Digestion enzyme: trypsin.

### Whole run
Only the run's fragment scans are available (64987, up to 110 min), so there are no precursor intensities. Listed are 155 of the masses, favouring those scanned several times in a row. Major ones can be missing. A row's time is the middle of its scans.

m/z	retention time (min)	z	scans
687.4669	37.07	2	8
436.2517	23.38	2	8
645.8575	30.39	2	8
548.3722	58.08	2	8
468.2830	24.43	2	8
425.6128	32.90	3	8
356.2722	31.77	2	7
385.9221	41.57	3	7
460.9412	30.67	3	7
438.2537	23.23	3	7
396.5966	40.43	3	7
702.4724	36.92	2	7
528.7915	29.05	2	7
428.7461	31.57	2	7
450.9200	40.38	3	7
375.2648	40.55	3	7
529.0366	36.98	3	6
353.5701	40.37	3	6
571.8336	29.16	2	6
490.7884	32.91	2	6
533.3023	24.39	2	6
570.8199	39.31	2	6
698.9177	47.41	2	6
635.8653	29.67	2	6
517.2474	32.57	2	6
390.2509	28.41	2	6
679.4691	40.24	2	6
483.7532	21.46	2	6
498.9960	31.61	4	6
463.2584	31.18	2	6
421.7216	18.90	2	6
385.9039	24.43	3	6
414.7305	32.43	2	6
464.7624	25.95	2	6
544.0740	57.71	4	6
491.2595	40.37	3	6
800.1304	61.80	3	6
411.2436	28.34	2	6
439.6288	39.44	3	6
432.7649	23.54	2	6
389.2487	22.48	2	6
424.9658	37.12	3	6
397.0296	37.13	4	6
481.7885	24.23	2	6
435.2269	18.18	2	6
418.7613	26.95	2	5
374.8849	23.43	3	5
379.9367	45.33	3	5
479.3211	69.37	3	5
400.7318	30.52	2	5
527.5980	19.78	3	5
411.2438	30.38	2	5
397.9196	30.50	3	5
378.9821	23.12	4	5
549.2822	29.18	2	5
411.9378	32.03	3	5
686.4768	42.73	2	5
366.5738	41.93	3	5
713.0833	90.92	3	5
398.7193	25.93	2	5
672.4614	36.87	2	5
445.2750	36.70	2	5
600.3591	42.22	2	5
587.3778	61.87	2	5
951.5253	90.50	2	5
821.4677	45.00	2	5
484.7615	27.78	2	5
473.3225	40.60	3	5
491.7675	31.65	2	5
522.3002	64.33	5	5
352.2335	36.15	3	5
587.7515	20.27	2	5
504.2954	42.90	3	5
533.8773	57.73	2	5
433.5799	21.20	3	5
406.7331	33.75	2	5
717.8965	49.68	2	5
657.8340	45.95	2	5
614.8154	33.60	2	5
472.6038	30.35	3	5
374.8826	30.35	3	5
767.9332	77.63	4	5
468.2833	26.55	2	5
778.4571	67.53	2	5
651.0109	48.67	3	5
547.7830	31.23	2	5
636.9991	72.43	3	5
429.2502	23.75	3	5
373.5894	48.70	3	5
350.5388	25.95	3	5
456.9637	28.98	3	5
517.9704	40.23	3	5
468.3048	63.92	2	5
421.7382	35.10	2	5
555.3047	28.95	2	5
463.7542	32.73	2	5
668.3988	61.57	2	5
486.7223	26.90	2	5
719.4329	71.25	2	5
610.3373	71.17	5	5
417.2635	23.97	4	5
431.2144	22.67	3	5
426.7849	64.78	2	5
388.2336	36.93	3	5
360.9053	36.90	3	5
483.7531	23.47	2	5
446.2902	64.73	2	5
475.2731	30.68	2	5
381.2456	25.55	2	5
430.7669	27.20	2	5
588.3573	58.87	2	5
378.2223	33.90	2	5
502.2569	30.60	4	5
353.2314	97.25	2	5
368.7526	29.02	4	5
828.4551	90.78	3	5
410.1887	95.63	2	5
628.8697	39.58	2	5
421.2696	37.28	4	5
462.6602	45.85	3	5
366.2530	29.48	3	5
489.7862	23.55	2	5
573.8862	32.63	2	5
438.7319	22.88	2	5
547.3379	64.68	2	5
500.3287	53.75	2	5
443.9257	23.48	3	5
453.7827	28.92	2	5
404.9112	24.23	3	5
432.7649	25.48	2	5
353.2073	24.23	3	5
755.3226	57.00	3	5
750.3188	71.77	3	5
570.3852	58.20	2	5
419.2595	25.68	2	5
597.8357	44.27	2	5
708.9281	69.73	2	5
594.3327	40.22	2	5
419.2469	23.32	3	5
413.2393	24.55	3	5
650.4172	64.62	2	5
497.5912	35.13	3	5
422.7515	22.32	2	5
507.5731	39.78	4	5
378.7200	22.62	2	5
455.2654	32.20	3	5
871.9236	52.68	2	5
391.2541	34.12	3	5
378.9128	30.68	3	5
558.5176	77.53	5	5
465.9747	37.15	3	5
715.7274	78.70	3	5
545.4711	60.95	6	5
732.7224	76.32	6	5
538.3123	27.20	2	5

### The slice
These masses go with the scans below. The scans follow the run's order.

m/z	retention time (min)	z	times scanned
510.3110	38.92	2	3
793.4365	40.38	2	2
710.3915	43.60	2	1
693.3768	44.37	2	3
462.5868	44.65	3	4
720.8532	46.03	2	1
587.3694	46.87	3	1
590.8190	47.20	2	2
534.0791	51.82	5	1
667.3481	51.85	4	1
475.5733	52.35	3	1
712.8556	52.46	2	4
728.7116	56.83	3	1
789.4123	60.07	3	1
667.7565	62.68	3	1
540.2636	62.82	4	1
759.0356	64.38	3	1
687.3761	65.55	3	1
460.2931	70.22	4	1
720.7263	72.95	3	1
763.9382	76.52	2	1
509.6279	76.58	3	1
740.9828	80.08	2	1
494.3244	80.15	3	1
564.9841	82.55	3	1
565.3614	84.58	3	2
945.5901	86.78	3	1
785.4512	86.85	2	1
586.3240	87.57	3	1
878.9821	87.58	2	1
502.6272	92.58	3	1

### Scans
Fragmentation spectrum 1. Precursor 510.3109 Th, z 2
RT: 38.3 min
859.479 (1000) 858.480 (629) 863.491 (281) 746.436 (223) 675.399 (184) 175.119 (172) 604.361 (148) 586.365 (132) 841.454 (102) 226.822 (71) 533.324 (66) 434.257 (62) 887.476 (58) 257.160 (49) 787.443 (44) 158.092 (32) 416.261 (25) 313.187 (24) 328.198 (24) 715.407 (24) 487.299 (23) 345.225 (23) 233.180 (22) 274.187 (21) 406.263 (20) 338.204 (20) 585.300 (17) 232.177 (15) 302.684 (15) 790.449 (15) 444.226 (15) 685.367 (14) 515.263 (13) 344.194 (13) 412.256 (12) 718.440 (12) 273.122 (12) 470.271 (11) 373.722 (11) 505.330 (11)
Peaks accounted for: y1 +R (175.119), y2 +V (274.187), y3 +A (345.225), y4 +A (416.261), y5 +A (487.299), y6 +V (586.365), b1 +(+304.21)-E (434.257), b2 +V (533.324), b3 +A (604.361), b4 +A (675.399), b5 +A (746.436), y1-NH3 (158.092), y2-NH3 (257.160), y3-NH3 (328.198), y5-NH3 (470.271), a1 (406.263), a2 (505.330), a5 (718.440), int. VAAA (313.187)
Peptide: (+304.21)-EVAAAVR, probability 99%

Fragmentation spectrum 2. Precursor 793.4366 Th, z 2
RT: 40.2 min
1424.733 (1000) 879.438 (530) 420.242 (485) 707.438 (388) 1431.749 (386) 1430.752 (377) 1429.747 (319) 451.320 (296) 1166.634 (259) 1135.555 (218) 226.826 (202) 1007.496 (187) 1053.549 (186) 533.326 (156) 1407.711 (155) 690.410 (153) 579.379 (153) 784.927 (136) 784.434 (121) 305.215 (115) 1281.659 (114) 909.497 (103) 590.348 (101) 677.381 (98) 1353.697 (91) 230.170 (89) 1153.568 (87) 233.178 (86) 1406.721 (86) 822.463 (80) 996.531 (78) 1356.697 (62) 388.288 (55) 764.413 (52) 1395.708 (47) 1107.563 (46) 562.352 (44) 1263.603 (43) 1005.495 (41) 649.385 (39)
Peaks accounted for: y1 +K(+304.21) (451.320), y2 +Q (579.379), y3 +Q (707.438), y4 +D (822.463), y5 +S (909.497), y6 +S (996.531), y7 +G (1053.549), y8 +L (1166.634), b1 +(+304.21)-D (420.242), b2 +L (533.326), b3 +G (590.348), b4 +S (677.381), b5 +S (764.413), b6 +D (879.438), b7 +Q (1007.496), b8 +Q (1135.555), y3-NH3 (690.410), a3 (562.352), a4 (649.385), a8 (1107.563), parent-H2O++ (784.434), parent-NH3++ (784.927), whole tag (305.215)
Peptide: (+304.21)-DLGSSDQQK(+304.21), probability 99%

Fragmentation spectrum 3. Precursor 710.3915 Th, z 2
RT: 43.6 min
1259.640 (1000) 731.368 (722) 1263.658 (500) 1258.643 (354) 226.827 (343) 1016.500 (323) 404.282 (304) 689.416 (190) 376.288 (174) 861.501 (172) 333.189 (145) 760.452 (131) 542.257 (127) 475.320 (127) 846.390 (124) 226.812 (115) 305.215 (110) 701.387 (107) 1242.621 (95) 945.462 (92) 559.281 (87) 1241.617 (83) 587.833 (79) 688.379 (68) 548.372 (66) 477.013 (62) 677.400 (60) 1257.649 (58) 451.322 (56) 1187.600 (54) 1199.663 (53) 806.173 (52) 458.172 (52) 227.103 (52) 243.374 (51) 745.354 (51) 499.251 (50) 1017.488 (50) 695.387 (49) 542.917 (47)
Peaks accounted for: y3 +SAR (333.189), y5 +PE (559.281), y7 +AT (731.368), y8 +N(+0.98) (846.390), y9 +V (945.462), y10 +A (1016.500), b1 +(+304.21)-V (404.282), b2 +A (475.320), b4 +VN(+0.98) (689.416), b5 +A (760.452), b6 +T (861.501), y5-NH3 (542.257), a1 (376.288), parent-H2O++ (701.387), int. PE (227.103), whole tag (305.215)
Peptide: (+304.21)-VAVN(+0.98)ATPESAR, probability 99%

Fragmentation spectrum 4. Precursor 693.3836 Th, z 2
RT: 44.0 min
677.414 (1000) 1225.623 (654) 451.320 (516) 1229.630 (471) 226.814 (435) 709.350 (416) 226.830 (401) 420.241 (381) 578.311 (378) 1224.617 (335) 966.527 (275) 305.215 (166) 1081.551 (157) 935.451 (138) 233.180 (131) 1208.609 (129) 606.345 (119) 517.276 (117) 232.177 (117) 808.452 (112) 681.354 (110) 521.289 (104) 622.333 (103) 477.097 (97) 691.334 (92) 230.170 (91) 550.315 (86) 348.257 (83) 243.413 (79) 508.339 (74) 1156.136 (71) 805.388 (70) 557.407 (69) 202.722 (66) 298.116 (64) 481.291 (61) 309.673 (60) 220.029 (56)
Peaks accounted for: y1 +K(+304.21) (451.320), y3 +PE (677.414), y4 +M (808.452), y6 +GT (966.527), b1 +(+304.21)-D (420.241), b3 +GT (578.311), b4 +M (709.350), b6 +PE (935.451), b4-H2O (691.334), a3 (550.315), a4 (681.354), whole tag (305.215)
Peptide: (+304.21)-DGTMPEK(+304.21), probability 85%

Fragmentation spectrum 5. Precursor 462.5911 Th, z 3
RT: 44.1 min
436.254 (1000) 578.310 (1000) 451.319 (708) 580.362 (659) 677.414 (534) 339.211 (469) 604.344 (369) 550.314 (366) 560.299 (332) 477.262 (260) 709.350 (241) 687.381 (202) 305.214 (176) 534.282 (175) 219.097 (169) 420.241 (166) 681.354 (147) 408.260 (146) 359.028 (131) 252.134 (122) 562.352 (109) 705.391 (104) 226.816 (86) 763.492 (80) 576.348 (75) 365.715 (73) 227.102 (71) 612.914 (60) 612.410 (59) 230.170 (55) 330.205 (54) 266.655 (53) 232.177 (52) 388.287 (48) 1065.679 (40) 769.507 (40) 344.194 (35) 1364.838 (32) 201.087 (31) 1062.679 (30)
The same neutral mass as scan 4, in a different charge state and at about the same time. Recurring here: that scan's b1, b3, b4, y1 and y3.
Peaks accounted for: y1 +K(+304.21) (451.319), y2 +E (580.362), y3 +P (677.414), y3++ (339.211), b1 +(+304.21)-D (420.241), b2 +G (477.262), b3 +T (578.310), b4 +M (709.350), y2-H2O (562.352), y3-H2O++ (330.205), b3-H2O (560.299), a3 (550.314), a4 (681.354), int. PE (227.102), whole tag (305.214)
Peptide: (+304.21)-DGTMPEK(+304.21), probability 99%

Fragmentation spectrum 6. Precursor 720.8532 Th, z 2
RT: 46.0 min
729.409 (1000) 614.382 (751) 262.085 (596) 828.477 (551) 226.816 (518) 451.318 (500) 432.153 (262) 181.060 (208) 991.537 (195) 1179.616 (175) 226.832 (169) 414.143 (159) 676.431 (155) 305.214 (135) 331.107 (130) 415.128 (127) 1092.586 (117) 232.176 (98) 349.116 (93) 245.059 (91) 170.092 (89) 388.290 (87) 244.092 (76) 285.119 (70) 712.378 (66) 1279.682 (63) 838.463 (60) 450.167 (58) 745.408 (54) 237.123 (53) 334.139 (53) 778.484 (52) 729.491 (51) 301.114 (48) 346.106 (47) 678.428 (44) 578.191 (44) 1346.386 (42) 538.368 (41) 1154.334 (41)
Peaks accounted for: y1 +K(+304.21) (451.318), y2 +Y (614.382), y3 +D (729.409), y4 +V (828.477), y5 +Y (991.537), y6 +T (1092.586), y7 +S (1179.616), b2 +NM(+15.99) (262.085), b3 +S (349.116), b4 +T (450.167), y3-NH3 (712.378), b2-NH3 (245.059), b3-CH4SO (285.119), b3-H2O (331.107), b4-H2O (432.153), whole tag (305.214)
Peptide: NM(+15.99)STYVDYK(+304.21), probability 99%

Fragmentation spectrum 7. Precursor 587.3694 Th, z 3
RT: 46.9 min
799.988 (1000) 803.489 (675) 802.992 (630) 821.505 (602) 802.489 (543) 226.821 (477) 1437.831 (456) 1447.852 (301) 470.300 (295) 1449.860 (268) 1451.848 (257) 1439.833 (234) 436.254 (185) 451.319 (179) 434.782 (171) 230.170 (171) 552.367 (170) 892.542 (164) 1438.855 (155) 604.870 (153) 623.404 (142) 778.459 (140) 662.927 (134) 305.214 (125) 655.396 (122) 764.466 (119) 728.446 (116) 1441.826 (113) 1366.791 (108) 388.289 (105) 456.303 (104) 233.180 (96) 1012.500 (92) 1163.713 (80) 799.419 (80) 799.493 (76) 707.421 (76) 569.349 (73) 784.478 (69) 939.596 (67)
Peaks accounted for: y1 +K(+304.21) (451.319), y2 +T (552.367), y3 +A (623.404), y5 +PT (821.505), y6 +A (892.542), y7++ +K(+304.21) (662.927), b1 +(+304.21)-M (436.254), b2++ +K(+304.21) (434.782), b3 +A (939.596), b3++ (470.300), b5++ +PT (569.349), b6++ +A (604.870), b7++ +T (655.396), y4-NH3 (707.421), y5-H2O (803.489), whole tag (305.214)
Peptide: (+304.21)-MK(+304.21)APTATK(+304.21), probability 99%

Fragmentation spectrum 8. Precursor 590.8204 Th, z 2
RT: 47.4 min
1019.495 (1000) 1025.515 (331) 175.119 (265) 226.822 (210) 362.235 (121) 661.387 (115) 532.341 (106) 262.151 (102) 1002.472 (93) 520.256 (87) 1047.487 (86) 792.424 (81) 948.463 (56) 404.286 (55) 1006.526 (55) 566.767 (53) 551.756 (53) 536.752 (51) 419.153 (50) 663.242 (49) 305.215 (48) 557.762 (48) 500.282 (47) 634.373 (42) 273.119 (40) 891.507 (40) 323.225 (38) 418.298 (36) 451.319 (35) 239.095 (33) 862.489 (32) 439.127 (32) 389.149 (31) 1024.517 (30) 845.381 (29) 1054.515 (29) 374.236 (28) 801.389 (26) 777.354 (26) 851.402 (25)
Peaks accounted for: y1 +R (175.119), y4 +MVD (520.256), y6 +QE (777.354), b1 +(+304.21)-V (404.286), b2 +Q (532.341), b3 +E (661.387), b4 +M (792.424), b5 +V (891.507), b6 +D (1006.526), y2-NH3 (273.119), int. QEM (389.149), whole tag (305.215)
Peptide: (+304.21)-VQEMVDR, probability 99%

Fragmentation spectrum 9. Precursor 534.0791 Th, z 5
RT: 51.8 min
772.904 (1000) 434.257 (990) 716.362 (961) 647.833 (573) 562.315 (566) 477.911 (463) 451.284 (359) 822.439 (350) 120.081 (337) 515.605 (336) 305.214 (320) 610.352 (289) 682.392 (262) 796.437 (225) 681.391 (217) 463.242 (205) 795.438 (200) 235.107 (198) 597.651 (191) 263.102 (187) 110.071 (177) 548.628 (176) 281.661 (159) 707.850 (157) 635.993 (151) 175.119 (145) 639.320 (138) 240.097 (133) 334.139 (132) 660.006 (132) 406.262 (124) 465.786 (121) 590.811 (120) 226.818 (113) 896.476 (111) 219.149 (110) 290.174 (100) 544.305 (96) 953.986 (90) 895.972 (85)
Peaks accounted for: y1 +R (175.119), y6 (795.438), y9++ +NRD (590.811), y10++ +N (647.833), y11++ +H (716.362), y11+++ (477.911), y12++ +L (772.904), y12+++ (515.605), y13++ +V (822.439), y13+++ (548.628), y14++ +F (895.972), y14+++ (597.651), y15+++ +D (635.993), b1 +(+304.21)-E (434.257), b2 +Q (562.315), y10-NH3++ (639.320), y11-NH3++ (707.850), b2-H2O (544.305), a1 (406.262), int. DF-CO (235.107), int. DF (263.102), int. ADF (334.139), imm. H (110.071), imm. F (120.081), whole tag (305.214), y14++ isotope (896.476)
Peptide: (+304.21)-EQQADFVLHNNRDEQHLLR, probability 99%

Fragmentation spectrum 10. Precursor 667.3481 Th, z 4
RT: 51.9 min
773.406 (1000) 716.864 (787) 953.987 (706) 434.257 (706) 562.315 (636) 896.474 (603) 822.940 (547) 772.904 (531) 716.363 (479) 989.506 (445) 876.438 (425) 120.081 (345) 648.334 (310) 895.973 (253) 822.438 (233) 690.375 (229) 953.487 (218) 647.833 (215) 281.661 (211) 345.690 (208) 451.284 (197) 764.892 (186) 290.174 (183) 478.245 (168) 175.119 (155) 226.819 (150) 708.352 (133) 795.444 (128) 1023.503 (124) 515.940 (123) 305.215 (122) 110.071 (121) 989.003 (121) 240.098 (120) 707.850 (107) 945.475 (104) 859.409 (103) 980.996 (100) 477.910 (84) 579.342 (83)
Same neutral mass as scan 9, in a different charge state and at about the same time. Shared peaks include scan 9's y1, y6, y10++, y11++, y11+++, y12++, y13++ and y14++.
Peaks accounted for: y1 +R (175.119), y6 (795.444), y10++ (647.833), y11++ +H (716.363), y11+++ (477.910), y12++ +L (772.904), y13++ +V (822.438), y14++ +F (895.973), y15++ +D (953.487), y16++ +A (989.003), b1 +(+304.21)-E (434.257), b2 +Q (562.315), b3 +Q (690.375), b5 +AD (876.438), b6 +F (1023.503), y11-NH3++ (707.850), b5-NH3 (859.409), imm. H (110.071), imm. F (120.081), whole tag (305.215), y10++ isotope (648.334), y11-NH3++ isotope (708.352), y11++ isotope (716.864)
Peptide: (+304.21)-EQQADFVLHNNRDEQHLLR, probability 99%

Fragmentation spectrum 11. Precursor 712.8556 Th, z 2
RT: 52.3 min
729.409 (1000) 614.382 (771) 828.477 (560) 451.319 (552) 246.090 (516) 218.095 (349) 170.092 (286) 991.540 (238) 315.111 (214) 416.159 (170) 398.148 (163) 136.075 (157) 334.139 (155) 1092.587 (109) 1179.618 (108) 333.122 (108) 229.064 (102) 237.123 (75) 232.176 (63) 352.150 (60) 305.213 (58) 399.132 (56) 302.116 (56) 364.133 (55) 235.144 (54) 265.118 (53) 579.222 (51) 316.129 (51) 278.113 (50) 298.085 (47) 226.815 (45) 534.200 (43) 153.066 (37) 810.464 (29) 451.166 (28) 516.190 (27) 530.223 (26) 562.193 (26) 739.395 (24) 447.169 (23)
Compared with scan 6, this peptide measures about 16.00 Da lighter. Shared peaks include that scan's y1, y2, y3, y4, y5, y6 and y7. Shifted by that mass: that scan's b2 to 246.090, b3 to 333.122.
Peaks accounted for: y1 +K(+304.21) (451.319), y2 +Y (614.382), y3 +D (729.409), y4 +V (828.477), y5 +Y (991.540), y6 +T (1092.587), y7 +S (1179.618), b2 +NM (246.090), b3 +S (333.122), y4-H2O (810.464), b2-NH3 (229.064), b3-H2O (315.111), b4-H2O (416.159), b5-H2O (579.222), a2 (218.095), int. TY-CO (237.123), int. TY (265.118), int. STY-H2O (334.139), int. STY (352.150), imm. Y (136.075), whole tag (305.213)
Peptide: NMSTYVDYK(+304.21), probability 99%

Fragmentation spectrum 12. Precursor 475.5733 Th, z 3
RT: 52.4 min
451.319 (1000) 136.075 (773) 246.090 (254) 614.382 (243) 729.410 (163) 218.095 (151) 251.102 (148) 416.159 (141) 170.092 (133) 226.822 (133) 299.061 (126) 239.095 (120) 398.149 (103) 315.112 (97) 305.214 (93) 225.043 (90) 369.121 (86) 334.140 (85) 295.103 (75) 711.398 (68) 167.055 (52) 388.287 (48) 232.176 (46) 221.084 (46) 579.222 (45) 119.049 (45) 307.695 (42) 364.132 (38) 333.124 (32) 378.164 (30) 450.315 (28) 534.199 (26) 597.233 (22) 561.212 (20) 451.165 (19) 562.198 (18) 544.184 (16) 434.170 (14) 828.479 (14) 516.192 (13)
The same neutral mass as scan 11, at another charge and at about the same time. Shared peaks include that scan's b2, b3, y1, y2, y3 and y4.
Peaks accounted for: y1 +K(+304.21) (451.319), y2 +Y (614.382), y2++ (307.695), y3 +D (729.410), y4 +V (828.479), b2 +NM (246.090), b3 +S (333.124), b4 +T (434.170), b5 +Y (597.233), y3-H2O (711.398), b3-H2O (315.112), b4-H2O (416.159), b5-H2O (579.222), a2 (218.095), int. YVD (378.164), imm. Y (136.075), whole tag (305.214)
Peptide: NMSTYVDYK(+304.21), probability 99%

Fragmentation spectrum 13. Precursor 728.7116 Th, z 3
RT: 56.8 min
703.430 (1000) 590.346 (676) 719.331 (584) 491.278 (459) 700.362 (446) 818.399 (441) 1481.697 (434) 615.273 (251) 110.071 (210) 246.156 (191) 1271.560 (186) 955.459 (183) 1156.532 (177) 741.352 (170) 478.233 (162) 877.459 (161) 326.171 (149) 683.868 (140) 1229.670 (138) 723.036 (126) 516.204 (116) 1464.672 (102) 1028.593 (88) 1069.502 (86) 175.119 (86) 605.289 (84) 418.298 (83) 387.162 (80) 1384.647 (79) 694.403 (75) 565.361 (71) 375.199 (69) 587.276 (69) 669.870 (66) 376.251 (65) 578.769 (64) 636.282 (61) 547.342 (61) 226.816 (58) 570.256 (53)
Peaks accounted for: y1 +R (175.119), y2 +A (246.156), y3 +E (375.199), y5 +TE (605.289), y6 +N (719.331), y7 +V (818.399), y8 +H (955.459), y8++ (478.233), y9 +N (1069.502), y10 +S (1156.532), y10++ (578.769), y11 +D (1271.560), y11++ (636.282), y12 +L (1384.647), y13 +P (1481.697), y13++ (741.352), b1 +(+304.21)-A (376.251), b2 +D (491.278), b3 +V (590.346), b4 +L (703.430), b7 +PLD (1028.593), b9 +SN (1229.670), b10++ +H (683.868), y5-H2O (587.276), y10-NH3++ (570.256), y13-NH3 (1464.672), parent-NH3+++ (723.036), int. PLD (326.171), imm. H (110.071)
Peptide: (+304.21)-ADVLPLDSNHVNTEEAR, probability 99%

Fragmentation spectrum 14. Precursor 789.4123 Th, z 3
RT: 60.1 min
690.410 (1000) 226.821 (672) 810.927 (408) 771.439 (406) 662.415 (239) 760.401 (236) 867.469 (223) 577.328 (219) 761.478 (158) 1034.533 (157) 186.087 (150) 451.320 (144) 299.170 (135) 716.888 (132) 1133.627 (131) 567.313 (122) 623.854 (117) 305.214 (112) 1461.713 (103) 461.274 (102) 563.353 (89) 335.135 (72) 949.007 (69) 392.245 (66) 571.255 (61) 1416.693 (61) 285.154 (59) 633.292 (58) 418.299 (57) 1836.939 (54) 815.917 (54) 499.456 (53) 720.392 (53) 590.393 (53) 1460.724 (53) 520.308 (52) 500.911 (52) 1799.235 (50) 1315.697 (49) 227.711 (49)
Peaks accounted for: y1 +K(+304.21) (451.320), y5++ (461.274), y7 +PD (1133.627), y7++ (567.313), y8++ +L (623.854), y10++ +GE (716.888), y11++ +S (760.401), y12++ +T (810.927), y13++ +I (867.469), y14++ +Y (949.007), y16++ +GN (1034.533), b2 +NA (186.087), b3 +I (299.170), b6 +GNY (633.292), y2-NH3 (590.393), int. IGN (285.154), int. GNY (335.135), whole tag (305.214)
Peptide: NAIGNYITSGELPDENARK(+304.21), probability 99%

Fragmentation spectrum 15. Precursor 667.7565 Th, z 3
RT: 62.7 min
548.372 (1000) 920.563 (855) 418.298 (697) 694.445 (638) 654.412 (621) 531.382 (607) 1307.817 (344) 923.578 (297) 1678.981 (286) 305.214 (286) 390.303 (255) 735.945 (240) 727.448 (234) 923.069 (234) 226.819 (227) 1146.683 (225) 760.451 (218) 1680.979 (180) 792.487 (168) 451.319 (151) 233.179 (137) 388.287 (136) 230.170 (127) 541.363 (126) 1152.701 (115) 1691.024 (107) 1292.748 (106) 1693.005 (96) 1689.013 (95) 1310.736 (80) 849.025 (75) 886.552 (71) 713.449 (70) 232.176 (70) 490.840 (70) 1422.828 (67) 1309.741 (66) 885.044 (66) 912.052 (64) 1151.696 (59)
Peaks accounted for: y1 +K(+304.21) (451.319), y2 +P (548.372), y3++ +K(+304.21) (490.840), y4++ +T (541.363), y6 +PE (1307.817), y6++ (654.412), y7++ +Y (735.945), y8++ +L (792.487), b1 +(+304.21)-I (418.298), b2 +L (531.382), b3 +Y (694.445), b7++ (727.448), a1 (390.303), int. PETK(+304.21) (760.451), whole tag (305.214)
Peptide: (+304.21)-ILYPETK(+304.21)PK(+304.21), probability 99%

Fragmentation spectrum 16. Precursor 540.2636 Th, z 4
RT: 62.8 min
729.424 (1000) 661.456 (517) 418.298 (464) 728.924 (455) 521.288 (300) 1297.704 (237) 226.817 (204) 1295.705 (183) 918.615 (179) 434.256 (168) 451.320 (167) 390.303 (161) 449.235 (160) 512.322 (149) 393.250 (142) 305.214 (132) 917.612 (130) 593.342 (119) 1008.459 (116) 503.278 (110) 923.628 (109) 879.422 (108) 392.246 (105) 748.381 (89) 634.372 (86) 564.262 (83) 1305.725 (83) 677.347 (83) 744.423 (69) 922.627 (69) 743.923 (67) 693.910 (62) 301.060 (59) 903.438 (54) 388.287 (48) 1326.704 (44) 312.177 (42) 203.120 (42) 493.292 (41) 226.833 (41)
Peaks accounted for: y2 +HR (312.177), y3 +H (449.235), y4 +D (564.262), y5 +I (677.347), y6 +A (748.381), y7 +M (879.422), y8 +E (1008.459), b1 +(+304.21)-E (434.256), b2 +S (521.288), b3 +L (634.372), b2-H2O (503.278), b6-NH3 (903.438), a2 (493.292), whole tag (305.214)
Peptide: (+304.21)-ESLNGDMVEMAIDHHR, probability 99%

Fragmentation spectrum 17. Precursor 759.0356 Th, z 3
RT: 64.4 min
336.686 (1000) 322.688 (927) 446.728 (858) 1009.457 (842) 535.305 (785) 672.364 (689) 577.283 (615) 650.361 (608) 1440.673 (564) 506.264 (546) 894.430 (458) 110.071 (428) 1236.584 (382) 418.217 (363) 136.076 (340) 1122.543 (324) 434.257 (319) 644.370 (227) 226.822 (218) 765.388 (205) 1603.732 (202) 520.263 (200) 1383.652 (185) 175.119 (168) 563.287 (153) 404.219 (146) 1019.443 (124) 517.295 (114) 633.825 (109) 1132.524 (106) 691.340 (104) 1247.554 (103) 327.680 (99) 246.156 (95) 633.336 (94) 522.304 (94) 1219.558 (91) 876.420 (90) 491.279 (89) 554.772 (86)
Peaks accounted for: y1 +R (175.119), y2 +A (246.156), y4 +YL (522.304), y5 +Q (650.361), y6 +D (765.388), y7 +E (894.430), y8 +D (1009.457), y9 +I (1122.543), y10 +N (1236.584), y11 +F (1383.652), y12 +G (1440.673), y13 +Y (1603.732), b1 +(+304.21)-E (434.257), b2 +T (535.305), b3 +H (672.364), b3++ (336.686), b4++ +Y (418.217), b5++ +G (446.728), b6++ +F (520.263), b7++ +N (577.283), b8++ +I (633.825), b9++ +D (691.340), y5-NH3 (633.336), y7-H2O (876.420), y10-NH3 (1219.558), b2-H2O (517.295), b3-H2O++ (327.680), a3 (644.370), imm. H (110.071), imm. Y (136.076)
Peptide: (+304.21)-ETHYGFNIDEDQYLAR, probability 99%

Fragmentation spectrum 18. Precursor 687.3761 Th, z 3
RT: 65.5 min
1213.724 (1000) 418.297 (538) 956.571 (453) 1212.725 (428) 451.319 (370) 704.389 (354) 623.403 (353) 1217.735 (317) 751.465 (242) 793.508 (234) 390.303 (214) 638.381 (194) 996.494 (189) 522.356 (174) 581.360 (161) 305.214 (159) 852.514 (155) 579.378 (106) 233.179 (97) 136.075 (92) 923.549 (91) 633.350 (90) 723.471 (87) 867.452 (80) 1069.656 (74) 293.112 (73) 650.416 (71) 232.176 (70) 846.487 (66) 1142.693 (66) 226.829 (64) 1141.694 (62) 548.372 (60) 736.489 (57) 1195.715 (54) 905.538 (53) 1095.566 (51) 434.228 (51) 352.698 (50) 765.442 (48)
Peaks accounted for: y1 +K(+304.21) (451.319), y2 +Q (579.378), y3 +A (650.416), y4 +D (765.442), b4 (633.350), b5 +A (704.389), b6 +Y (867.452), b7 +E (996.494), b8 +V (1095.566), imm. Y (136.075), whole tag (305.214)
Peptide: (+304.21)-EAAGAYEVLSDAQK(+304.21), probability 99%
Another precursor seems to contribute: (+304.21)-IYGITAK(+304.21), 2+, precursor 687.44. Ions: y2 (522.356), b2 (581.360), y3 (623.403), b3 (638.381), y4 (736.489), b4 (751.465), y5 (793.508), b5 (852.514), b6 (923.549), y6 (956.571)

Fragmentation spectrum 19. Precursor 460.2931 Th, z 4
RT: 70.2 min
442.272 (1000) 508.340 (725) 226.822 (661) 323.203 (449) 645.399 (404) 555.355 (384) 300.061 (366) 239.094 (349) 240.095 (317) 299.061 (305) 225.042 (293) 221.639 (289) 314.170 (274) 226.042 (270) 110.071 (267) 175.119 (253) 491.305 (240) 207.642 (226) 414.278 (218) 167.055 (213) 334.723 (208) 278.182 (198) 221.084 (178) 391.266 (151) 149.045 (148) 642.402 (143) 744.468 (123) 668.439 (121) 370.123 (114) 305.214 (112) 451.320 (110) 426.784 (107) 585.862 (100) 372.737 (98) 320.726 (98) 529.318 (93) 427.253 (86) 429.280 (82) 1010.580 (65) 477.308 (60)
Peaks accounted for: y1 +K(+304.21) (451.320), y2 +G (508.340), y3 +H (645.399), y3++ (323.203), y4 +V (744.468), y4++ (372.737), y5++ +I (429.280), y7++ +AE (529.318), y8++ +I (585.862), y9++ +I (642.402), b1 +(+304.21)-H (442.272), b1++ (221.639), b2 +L (555.355), b2++ (278.182), b3 +I (668.439), b3++ (334.723), b4++ +I (391.266), b5++ +A (426.784), b6++ +E (491.305), a1 (414.278), int. IAE (314.170), int. IIAE (427.253), imm. H (110.071), whole tag (305.214)
Peptide: (+304.21)-HLIIAEIVHGK(+304.21), probability 99%

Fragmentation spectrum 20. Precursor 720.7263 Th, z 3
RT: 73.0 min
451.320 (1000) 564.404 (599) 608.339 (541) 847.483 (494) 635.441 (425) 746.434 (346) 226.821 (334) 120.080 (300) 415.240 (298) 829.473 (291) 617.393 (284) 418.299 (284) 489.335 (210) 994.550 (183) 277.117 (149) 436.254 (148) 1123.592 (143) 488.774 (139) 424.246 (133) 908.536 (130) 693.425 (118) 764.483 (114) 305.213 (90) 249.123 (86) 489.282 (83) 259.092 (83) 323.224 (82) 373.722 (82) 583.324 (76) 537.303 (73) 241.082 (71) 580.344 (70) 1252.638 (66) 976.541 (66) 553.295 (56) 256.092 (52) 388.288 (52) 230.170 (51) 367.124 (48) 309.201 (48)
Peaks accounted for: y1 +K(+304.21) (451.320), y2 +L (564.404), y3 +A (635.441), y4 +E (764.483), y6 +GS (908.536), b1 +(+304.21)-I (418.299), b2 +A (489.335), b3 +Q (617.393), b4 +E (746.434), b5 +T (847.483), b6 +F (994.550), b7 +E (1123.592), b8 +E (1252.638), b5-H2O (829.473), b6-H2O (976.541), int. EE-H2O (241.082), int. TF (249.123), int. EE (259.092), int. FE (277.117), imm. F (120.080), whole tag (305.213)
Peptide: (+304.21)-IAQETFEEGSEALK(+304.21), probability 99%

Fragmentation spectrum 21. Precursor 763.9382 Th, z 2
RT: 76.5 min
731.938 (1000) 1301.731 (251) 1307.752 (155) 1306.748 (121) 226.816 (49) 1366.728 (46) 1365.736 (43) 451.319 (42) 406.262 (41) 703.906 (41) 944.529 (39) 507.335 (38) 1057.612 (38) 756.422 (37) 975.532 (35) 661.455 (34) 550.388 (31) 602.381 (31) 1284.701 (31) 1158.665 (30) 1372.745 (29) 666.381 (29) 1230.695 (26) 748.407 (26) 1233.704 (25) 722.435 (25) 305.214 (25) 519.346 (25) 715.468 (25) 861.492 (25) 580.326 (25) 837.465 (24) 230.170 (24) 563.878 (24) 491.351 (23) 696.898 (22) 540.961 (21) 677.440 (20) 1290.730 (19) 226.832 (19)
Peaks accounted for: y7 (748.407), y8 +I (861.492), b1 +(+304.21)-T (406.262), b2 +L (519.346), b3 +M(+15.99) (666.381), y9-CH4SO (944.529), y10-CH4SO (1057.612), b3-CH4SO (602.381), b4-CH4SO (715.468), a2 (491.351), parent-CH4SO++ (731.938), whole tag (305.214)
Peptide: (+304.21)-TLM(+15.99)IFGQGALR, probability 90%

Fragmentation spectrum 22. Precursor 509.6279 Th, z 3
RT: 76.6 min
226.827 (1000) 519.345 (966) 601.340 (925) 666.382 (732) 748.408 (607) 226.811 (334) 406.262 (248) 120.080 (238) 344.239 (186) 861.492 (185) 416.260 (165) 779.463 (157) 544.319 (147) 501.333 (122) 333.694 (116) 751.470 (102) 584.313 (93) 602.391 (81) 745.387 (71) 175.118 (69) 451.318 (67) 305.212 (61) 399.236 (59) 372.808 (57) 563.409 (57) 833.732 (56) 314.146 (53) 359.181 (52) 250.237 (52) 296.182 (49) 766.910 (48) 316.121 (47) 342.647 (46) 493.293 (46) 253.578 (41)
The same neutral mass as scan 21, in a different charge state and at about the same time. Shared peaks include scan 21's b1, b2, b3, y7 and y8.
Peaks accounted for: y1 +R (175.118), y4 +GAL (416.260), y5 +Q (544.319), y6 +G (601.340), y7 +F (748.408), y8 +I (861.492), b1 +(+304.21)-T (406.262), b2 +L (519.345), b3 +M(+15.99) (666.382), b4 +I (779.463), y4-NH3 (399.236), y6-NH3 (584.313), b2-H2O (501.333), a4 (751.470), int. GQGA (314.146), imm. F (120.080), whole tag (305.212)
Peptide: (+304.21)-TLM(+15.99)IFGQGALR, probability 99%

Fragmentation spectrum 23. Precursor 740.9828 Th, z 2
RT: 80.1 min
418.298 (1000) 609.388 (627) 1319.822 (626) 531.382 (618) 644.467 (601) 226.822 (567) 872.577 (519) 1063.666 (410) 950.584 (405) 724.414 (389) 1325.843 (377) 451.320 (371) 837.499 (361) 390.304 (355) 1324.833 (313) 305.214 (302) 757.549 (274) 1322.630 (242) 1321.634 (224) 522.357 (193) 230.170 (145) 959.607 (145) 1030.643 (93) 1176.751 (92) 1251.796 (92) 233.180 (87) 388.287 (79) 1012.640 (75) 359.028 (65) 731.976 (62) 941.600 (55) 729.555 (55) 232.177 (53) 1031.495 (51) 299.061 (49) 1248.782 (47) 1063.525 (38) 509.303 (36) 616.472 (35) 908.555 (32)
Peaks accounted for: y1 +K(+304.21) (451.320), y2 +A (522.357), y3 +S (609.388), y4 +D (724.414), y5 +L (837.499), y6 +L (950.584), y7 +I (1063.666), b1 +(+304.21)-I (418.298), b2 +I (531.382), b3 +L (644.467), b4 +L (757.549), b5 +D (872.577), b6 +S (959.607), b7 +A (1030.643), b6-H2O (941.600), b7-H2O (1012.640), a1 (390.304), a3 (616.472), a4 (729.555), parent-H2O++ (731.976), whole tag (305.214)
Peptide: (+304.21)-IILLDSAK(+304.21), probability 99%

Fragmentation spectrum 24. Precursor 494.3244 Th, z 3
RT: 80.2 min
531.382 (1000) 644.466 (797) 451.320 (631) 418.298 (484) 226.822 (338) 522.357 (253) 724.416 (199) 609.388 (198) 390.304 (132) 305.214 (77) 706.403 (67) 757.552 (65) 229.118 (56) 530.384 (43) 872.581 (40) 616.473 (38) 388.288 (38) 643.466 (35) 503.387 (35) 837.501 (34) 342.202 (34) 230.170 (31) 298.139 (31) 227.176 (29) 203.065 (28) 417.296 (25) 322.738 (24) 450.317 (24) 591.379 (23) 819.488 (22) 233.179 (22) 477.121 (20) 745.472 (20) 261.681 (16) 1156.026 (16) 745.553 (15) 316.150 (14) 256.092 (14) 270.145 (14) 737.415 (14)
Same neutral mass as scan 23, at another charge and at about the same time. Recurring here: that scan's b3, b4, b5, y1, y2, y3, y4 and y5.
Peaks accounted for: y1 +K(+304.21) (451.320), y2 +A (522.357), y2++ (261.681), y3 +S (609.388), y4 +D (724.416), y5 +L (837.501), b1 +(+304.21)-I (418.298), b2 +I (531.382), b3 +L (644.466), b4 +L (757.552), b5 +D (872.581), y3-H2O (591.379), y4-H2O (706.403), y5-H2O (819.488), a1 (390.304), a2 (503.387), a3 (616.473), int. DS (203.065), int. IL (227.176), int. LD (229.118), int. LDS-H2O (298.139), int. LDS (316.150), int. LLD (342.202), whole tag (305.214)
Peptide: (+304.21)-IILLDSAK(+304.21), probability 99%

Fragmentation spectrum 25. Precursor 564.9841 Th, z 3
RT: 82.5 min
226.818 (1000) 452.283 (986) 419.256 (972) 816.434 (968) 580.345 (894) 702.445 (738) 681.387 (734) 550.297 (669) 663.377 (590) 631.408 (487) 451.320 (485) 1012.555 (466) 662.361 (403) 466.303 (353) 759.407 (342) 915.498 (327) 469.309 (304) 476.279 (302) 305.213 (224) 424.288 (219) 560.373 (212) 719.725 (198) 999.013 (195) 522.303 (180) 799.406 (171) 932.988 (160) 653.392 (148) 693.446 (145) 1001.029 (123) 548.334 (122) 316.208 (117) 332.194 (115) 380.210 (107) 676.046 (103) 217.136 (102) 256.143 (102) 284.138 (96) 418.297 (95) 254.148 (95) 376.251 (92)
Peaks accounted for: y4 (476.279), y5 +W (662.361), y6 +P (759.407), y6++ (380.210), y7 +G (816.434), y8 +V (915.498), y9 +P (1012.555), b1 +(+304.21)-F (452.283), b2 +Q (580.345), b3 +T (681.387), y7-NH3 (799.406), b3-H2O (663.377), a1 (424.288), a3 (653.392), int. PVG (254.148), int. PW-CO (256.143), int. PW (284.138), whole tag (305.213)
Peptide: (+304.21)-FQTPVGPWSLTR, probability 99%
Another precursor seems to contribute: (+304.21)-ALAAALGQIEK(+304.21), 3+, precursor 565.02. Ions: y1 (451.320), b3 (560.373), b4 (631.408), y3 (693.446), b5 (702.445)

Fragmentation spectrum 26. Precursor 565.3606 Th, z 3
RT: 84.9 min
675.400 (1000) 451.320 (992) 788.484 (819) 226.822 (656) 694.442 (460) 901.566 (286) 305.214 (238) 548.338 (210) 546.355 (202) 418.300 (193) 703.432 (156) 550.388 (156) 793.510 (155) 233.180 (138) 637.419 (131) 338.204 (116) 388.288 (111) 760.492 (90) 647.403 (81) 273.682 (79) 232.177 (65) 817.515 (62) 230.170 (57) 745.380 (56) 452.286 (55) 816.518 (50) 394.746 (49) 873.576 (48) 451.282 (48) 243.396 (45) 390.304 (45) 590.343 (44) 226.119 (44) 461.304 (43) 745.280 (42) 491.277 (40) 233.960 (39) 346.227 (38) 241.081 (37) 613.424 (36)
Peaks accounted for: y1 +K(+304.21) (451.320), y2 +V (550.388), y3 +S (637.419), y4 +G (694.442), y5 +V (793.510), b1 +(+304.21)-L (418.300), b2 +Q (546.355), b3 +E (675.400), b4 +L (788.484), b5 +L (901.566), a1 (390.304), a3 (647.403), a4 (760.492), a5 (873.576), whole tag (305.214)
Peptide: (+304.21)-LQELLVGSVK(+304.21), probability 99%

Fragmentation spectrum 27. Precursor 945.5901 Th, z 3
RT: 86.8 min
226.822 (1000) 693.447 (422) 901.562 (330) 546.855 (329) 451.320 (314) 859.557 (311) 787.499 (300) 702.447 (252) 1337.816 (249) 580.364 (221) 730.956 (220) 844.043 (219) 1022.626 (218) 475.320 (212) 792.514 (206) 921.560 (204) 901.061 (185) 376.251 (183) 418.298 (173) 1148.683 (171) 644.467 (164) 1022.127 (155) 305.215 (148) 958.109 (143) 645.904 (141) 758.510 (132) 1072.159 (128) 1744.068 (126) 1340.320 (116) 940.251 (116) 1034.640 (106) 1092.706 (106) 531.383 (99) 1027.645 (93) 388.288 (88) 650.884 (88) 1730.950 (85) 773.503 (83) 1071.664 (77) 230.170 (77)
Peaks accounted for: y1 +K(+304.21) (451.320), y2 +E (580.364), y3 +L (693.447), y4 +V (792.514), y5 +E (921.560), y6 +L (1034.640), y7 +N (1148.683), b1 +(+304.21)-A (376.251), b2 +V (475.320), b5 +QGK(+304.21) (1092.706), b5++ (546.855), b7++ +PT (645.904), b8++ +I (702.447), b9++ +G (730.956), b10++ +L (787.499), b11++ +L (844.043), b12++ +N (901.061), b14++ +LE (1022.127), b15++ +V (1071.664), whole tag (305.215), b12++ isotope (901.562), b14++ isotope (1022.626), b15++ isotope (1072.159)
Peptide: (+304.21)-AVQGK(+304.21)PTIGLLNLEVLEK(+304.21), probability 99%

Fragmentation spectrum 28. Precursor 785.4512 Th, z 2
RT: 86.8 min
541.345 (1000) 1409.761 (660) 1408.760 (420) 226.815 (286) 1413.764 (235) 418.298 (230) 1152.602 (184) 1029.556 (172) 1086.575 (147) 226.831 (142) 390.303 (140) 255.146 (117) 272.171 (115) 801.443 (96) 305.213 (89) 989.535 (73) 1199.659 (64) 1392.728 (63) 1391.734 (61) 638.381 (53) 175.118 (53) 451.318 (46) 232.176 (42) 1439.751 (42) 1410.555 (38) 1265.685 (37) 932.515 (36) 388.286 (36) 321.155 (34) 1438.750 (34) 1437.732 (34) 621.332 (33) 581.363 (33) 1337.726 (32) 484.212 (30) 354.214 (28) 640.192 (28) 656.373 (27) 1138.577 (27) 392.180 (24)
Peaks accounted for: y1 +R (175.118), y2 +P (272.171), y5 +GLV (541.345), y6 +D (656.373), y8 +YL (932.515), y9 +G (989.535), y10 +Y (1152.602), b1 +(+304.21)-L (418.298), b2 +Y (581.363), b3 +G (638.381), b4 +Y (801.443), b6 +LD (1029.556), b7 +G (1086.575), b8 +L (1199.659), y2-NH3 (255.146), y3-NH3 (354.214), a1 (390.303), int. YLD (392.180), whole tag (305.213)
Peptide: (+304.21)-LYGYLDGLVPR, probability 99%

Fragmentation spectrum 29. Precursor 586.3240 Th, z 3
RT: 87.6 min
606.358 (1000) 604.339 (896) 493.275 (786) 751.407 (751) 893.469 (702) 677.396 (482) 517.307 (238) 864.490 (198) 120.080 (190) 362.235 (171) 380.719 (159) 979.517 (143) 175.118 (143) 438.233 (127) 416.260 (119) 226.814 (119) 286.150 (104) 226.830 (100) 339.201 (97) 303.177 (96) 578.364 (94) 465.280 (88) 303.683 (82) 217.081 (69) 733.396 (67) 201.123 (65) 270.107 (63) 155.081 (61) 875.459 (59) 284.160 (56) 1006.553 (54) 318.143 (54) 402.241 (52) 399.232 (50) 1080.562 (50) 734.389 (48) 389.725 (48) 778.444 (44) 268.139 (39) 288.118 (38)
Peaks accounted for: y1 +R (175.118), y2 +Q (303.177), y3 +L (416.260), y4 +T (517.307), y5 +S (604.339), y6 +F (751.407), y7 +L (864.490), y8 +D (979.517), y9 +T (1080.562), b1 +(+304.21)-G (362.235), b2 +M (493.275), b3 +L (606.358), b4 +A (677.396), b5 +T (778.444), b6 +D (893.469), b7 +L (1006.553), y2-NH3 (286.150), y3-NH3 (399.232), y6-H2O (733.396), b6-H2O (875.459), a2 (465.280), a3 (578.364), int. TD (217.081), int. ATD-H2O (270.107), int. ATD (288.118), imm. F (120.080)
Peptide: (+304.21)-GMLATDLFSTLQR, probability 99%

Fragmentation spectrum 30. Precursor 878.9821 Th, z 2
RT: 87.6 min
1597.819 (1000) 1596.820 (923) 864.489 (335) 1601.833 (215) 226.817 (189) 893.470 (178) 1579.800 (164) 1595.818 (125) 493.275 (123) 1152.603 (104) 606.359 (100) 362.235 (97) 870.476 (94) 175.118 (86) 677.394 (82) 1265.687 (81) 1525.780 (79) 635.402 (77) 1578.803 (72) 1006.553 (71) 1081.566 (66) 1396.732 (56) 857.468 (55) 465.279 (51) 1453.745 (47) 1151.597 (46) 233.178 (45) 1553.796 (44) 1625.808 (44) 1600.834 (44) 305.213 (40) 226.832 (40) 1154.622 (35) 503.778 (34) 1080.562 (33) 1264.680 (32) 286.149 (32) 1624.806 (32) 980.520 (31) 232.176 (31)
The same neutral mass as scan 29, in a different charge state and at about the same time. The peaks in common include that scan's b2, b3, b4, b6, b7, y1, y7 and y9.
Peaks accounted for: y1 +R (175.118), y7 (864.489), y9 +TD (1080.562), y10 +A (1151.597), y11 +L (1264.680), b1 +(+304.21)-G (362.235), b2 +M (493.275), b3 +L (606.359), b4 +A (677.394), b6 +TD (893.470), b7 +L (1006.553), y2-NH3 (286.149), a2 (465.279), whole tag (305.213)
Peptide: (+304.21)-GMLATDLFSTLQR, probability 99%

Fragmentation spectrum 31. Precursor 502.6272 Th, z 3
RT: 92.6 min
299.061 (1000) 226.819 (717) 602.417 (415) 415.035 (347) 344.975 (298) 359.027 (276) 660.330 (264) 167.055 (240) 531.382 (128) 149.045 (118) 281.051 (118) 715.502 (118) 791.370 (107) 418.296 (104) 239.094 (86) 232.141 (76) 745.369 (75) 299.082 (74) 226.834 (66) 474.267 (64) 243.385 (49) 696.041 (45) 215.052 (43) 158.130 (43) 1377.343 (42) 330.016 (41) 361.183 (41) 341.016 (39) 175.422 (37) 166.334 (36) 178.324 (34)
Peaks accounted for: y2 +GR (232.141), y3 +E (361.183), y4 +L (474.267), y6 +GE (660.330), y7 +M (791.370), b1 +(+304.21)-L (418.296), b2 +L (531.382), b3 +A (602.417), b4 +L (715.502)
Peptide: (+304.21)-LLALMGELEGR, probability 50%; else (+304.21)-LLAIMGELEGR, probability 50%

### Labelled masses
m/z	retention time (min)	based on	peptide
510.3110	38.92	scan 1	(+304.21)-EVAAAVR
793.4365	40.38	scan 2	(+304.21)-DLGSSDQQK(+304.21)
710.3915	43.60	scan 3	(+304.21)-VAVN(+0.98)ATPESAR
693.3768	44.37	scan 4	(+304.21)-DGTMPEK(+304.21)
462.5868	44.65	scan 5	(+304.21)-DGTMPEK(+304.21)
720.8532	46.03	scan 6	NM(+15.99)STYVDYK(+304.21)
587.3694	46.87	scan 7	(+304.21)-MK(+304.21)APTATK(+304.21)
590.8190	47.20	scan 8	(+304.21)-VQEMVDR
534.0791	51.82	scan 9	(+304.21)-EQQADFVLHNNRDEQHLLR
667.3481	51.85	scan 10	(+304.21)-EQQADFVLHNNRDEQHLLR
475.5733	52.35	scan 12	NMSTYVDYK(+304.21)
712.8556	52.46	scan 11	NMSTYVDYK(+304.21)
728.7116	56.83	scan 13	(+304.21)-ADVLPLDSNHVNTEEAR
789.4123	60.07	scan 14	NAIGNYITSGELPDENARK(+304.21)
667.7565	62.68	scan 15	(+304.21)-ILYPETK(+304.21)PK(+304.21)
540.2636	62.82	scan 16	(+304.21)-ESLNGDMVEMAIDHHR
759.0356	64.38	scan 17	(+304.21)-ETHYGFNIDEDQYLAR
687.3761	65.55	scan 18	(+304.21)-EAAGAYEVLSDAQK(+304.21)
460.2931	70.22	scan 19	(+304.21)-HLIIAEIVHGK(+304.21)
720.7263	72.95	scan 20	(+304.21)-IAQETFEEGSEALK(+304.21)
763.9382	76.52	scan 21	(+304.21)-TLM(+15.99)IFGQGALR
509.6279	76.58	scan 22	(+304.21)-TLM(+15.99)IFGQGALR
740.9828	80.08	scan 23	(+304.21)-IILLDSAK(+304.21)
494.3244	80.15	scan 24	(+304.21)-IILLDSAK(+304.21)
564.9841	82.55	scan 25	(+304.21)-FQTPVGPWSLTR
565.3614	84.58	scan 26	(+304.21)-LQELLVGSVK(+304.21)
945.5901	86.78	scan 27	(+304.21)-AVQGK(+304.21)PTIGLLNLEVLEK(+304.21)
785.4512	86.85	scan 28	(+304.21)-LYGYLDGLVPR
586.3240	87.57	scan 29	(+304.21)-GMLATDLFSTLQR
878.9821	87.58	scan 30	(+304.21)-GMLATDLFSTLQR
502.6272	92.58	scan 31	(+304.21)-LLALMGELEGR (I or L uncertain)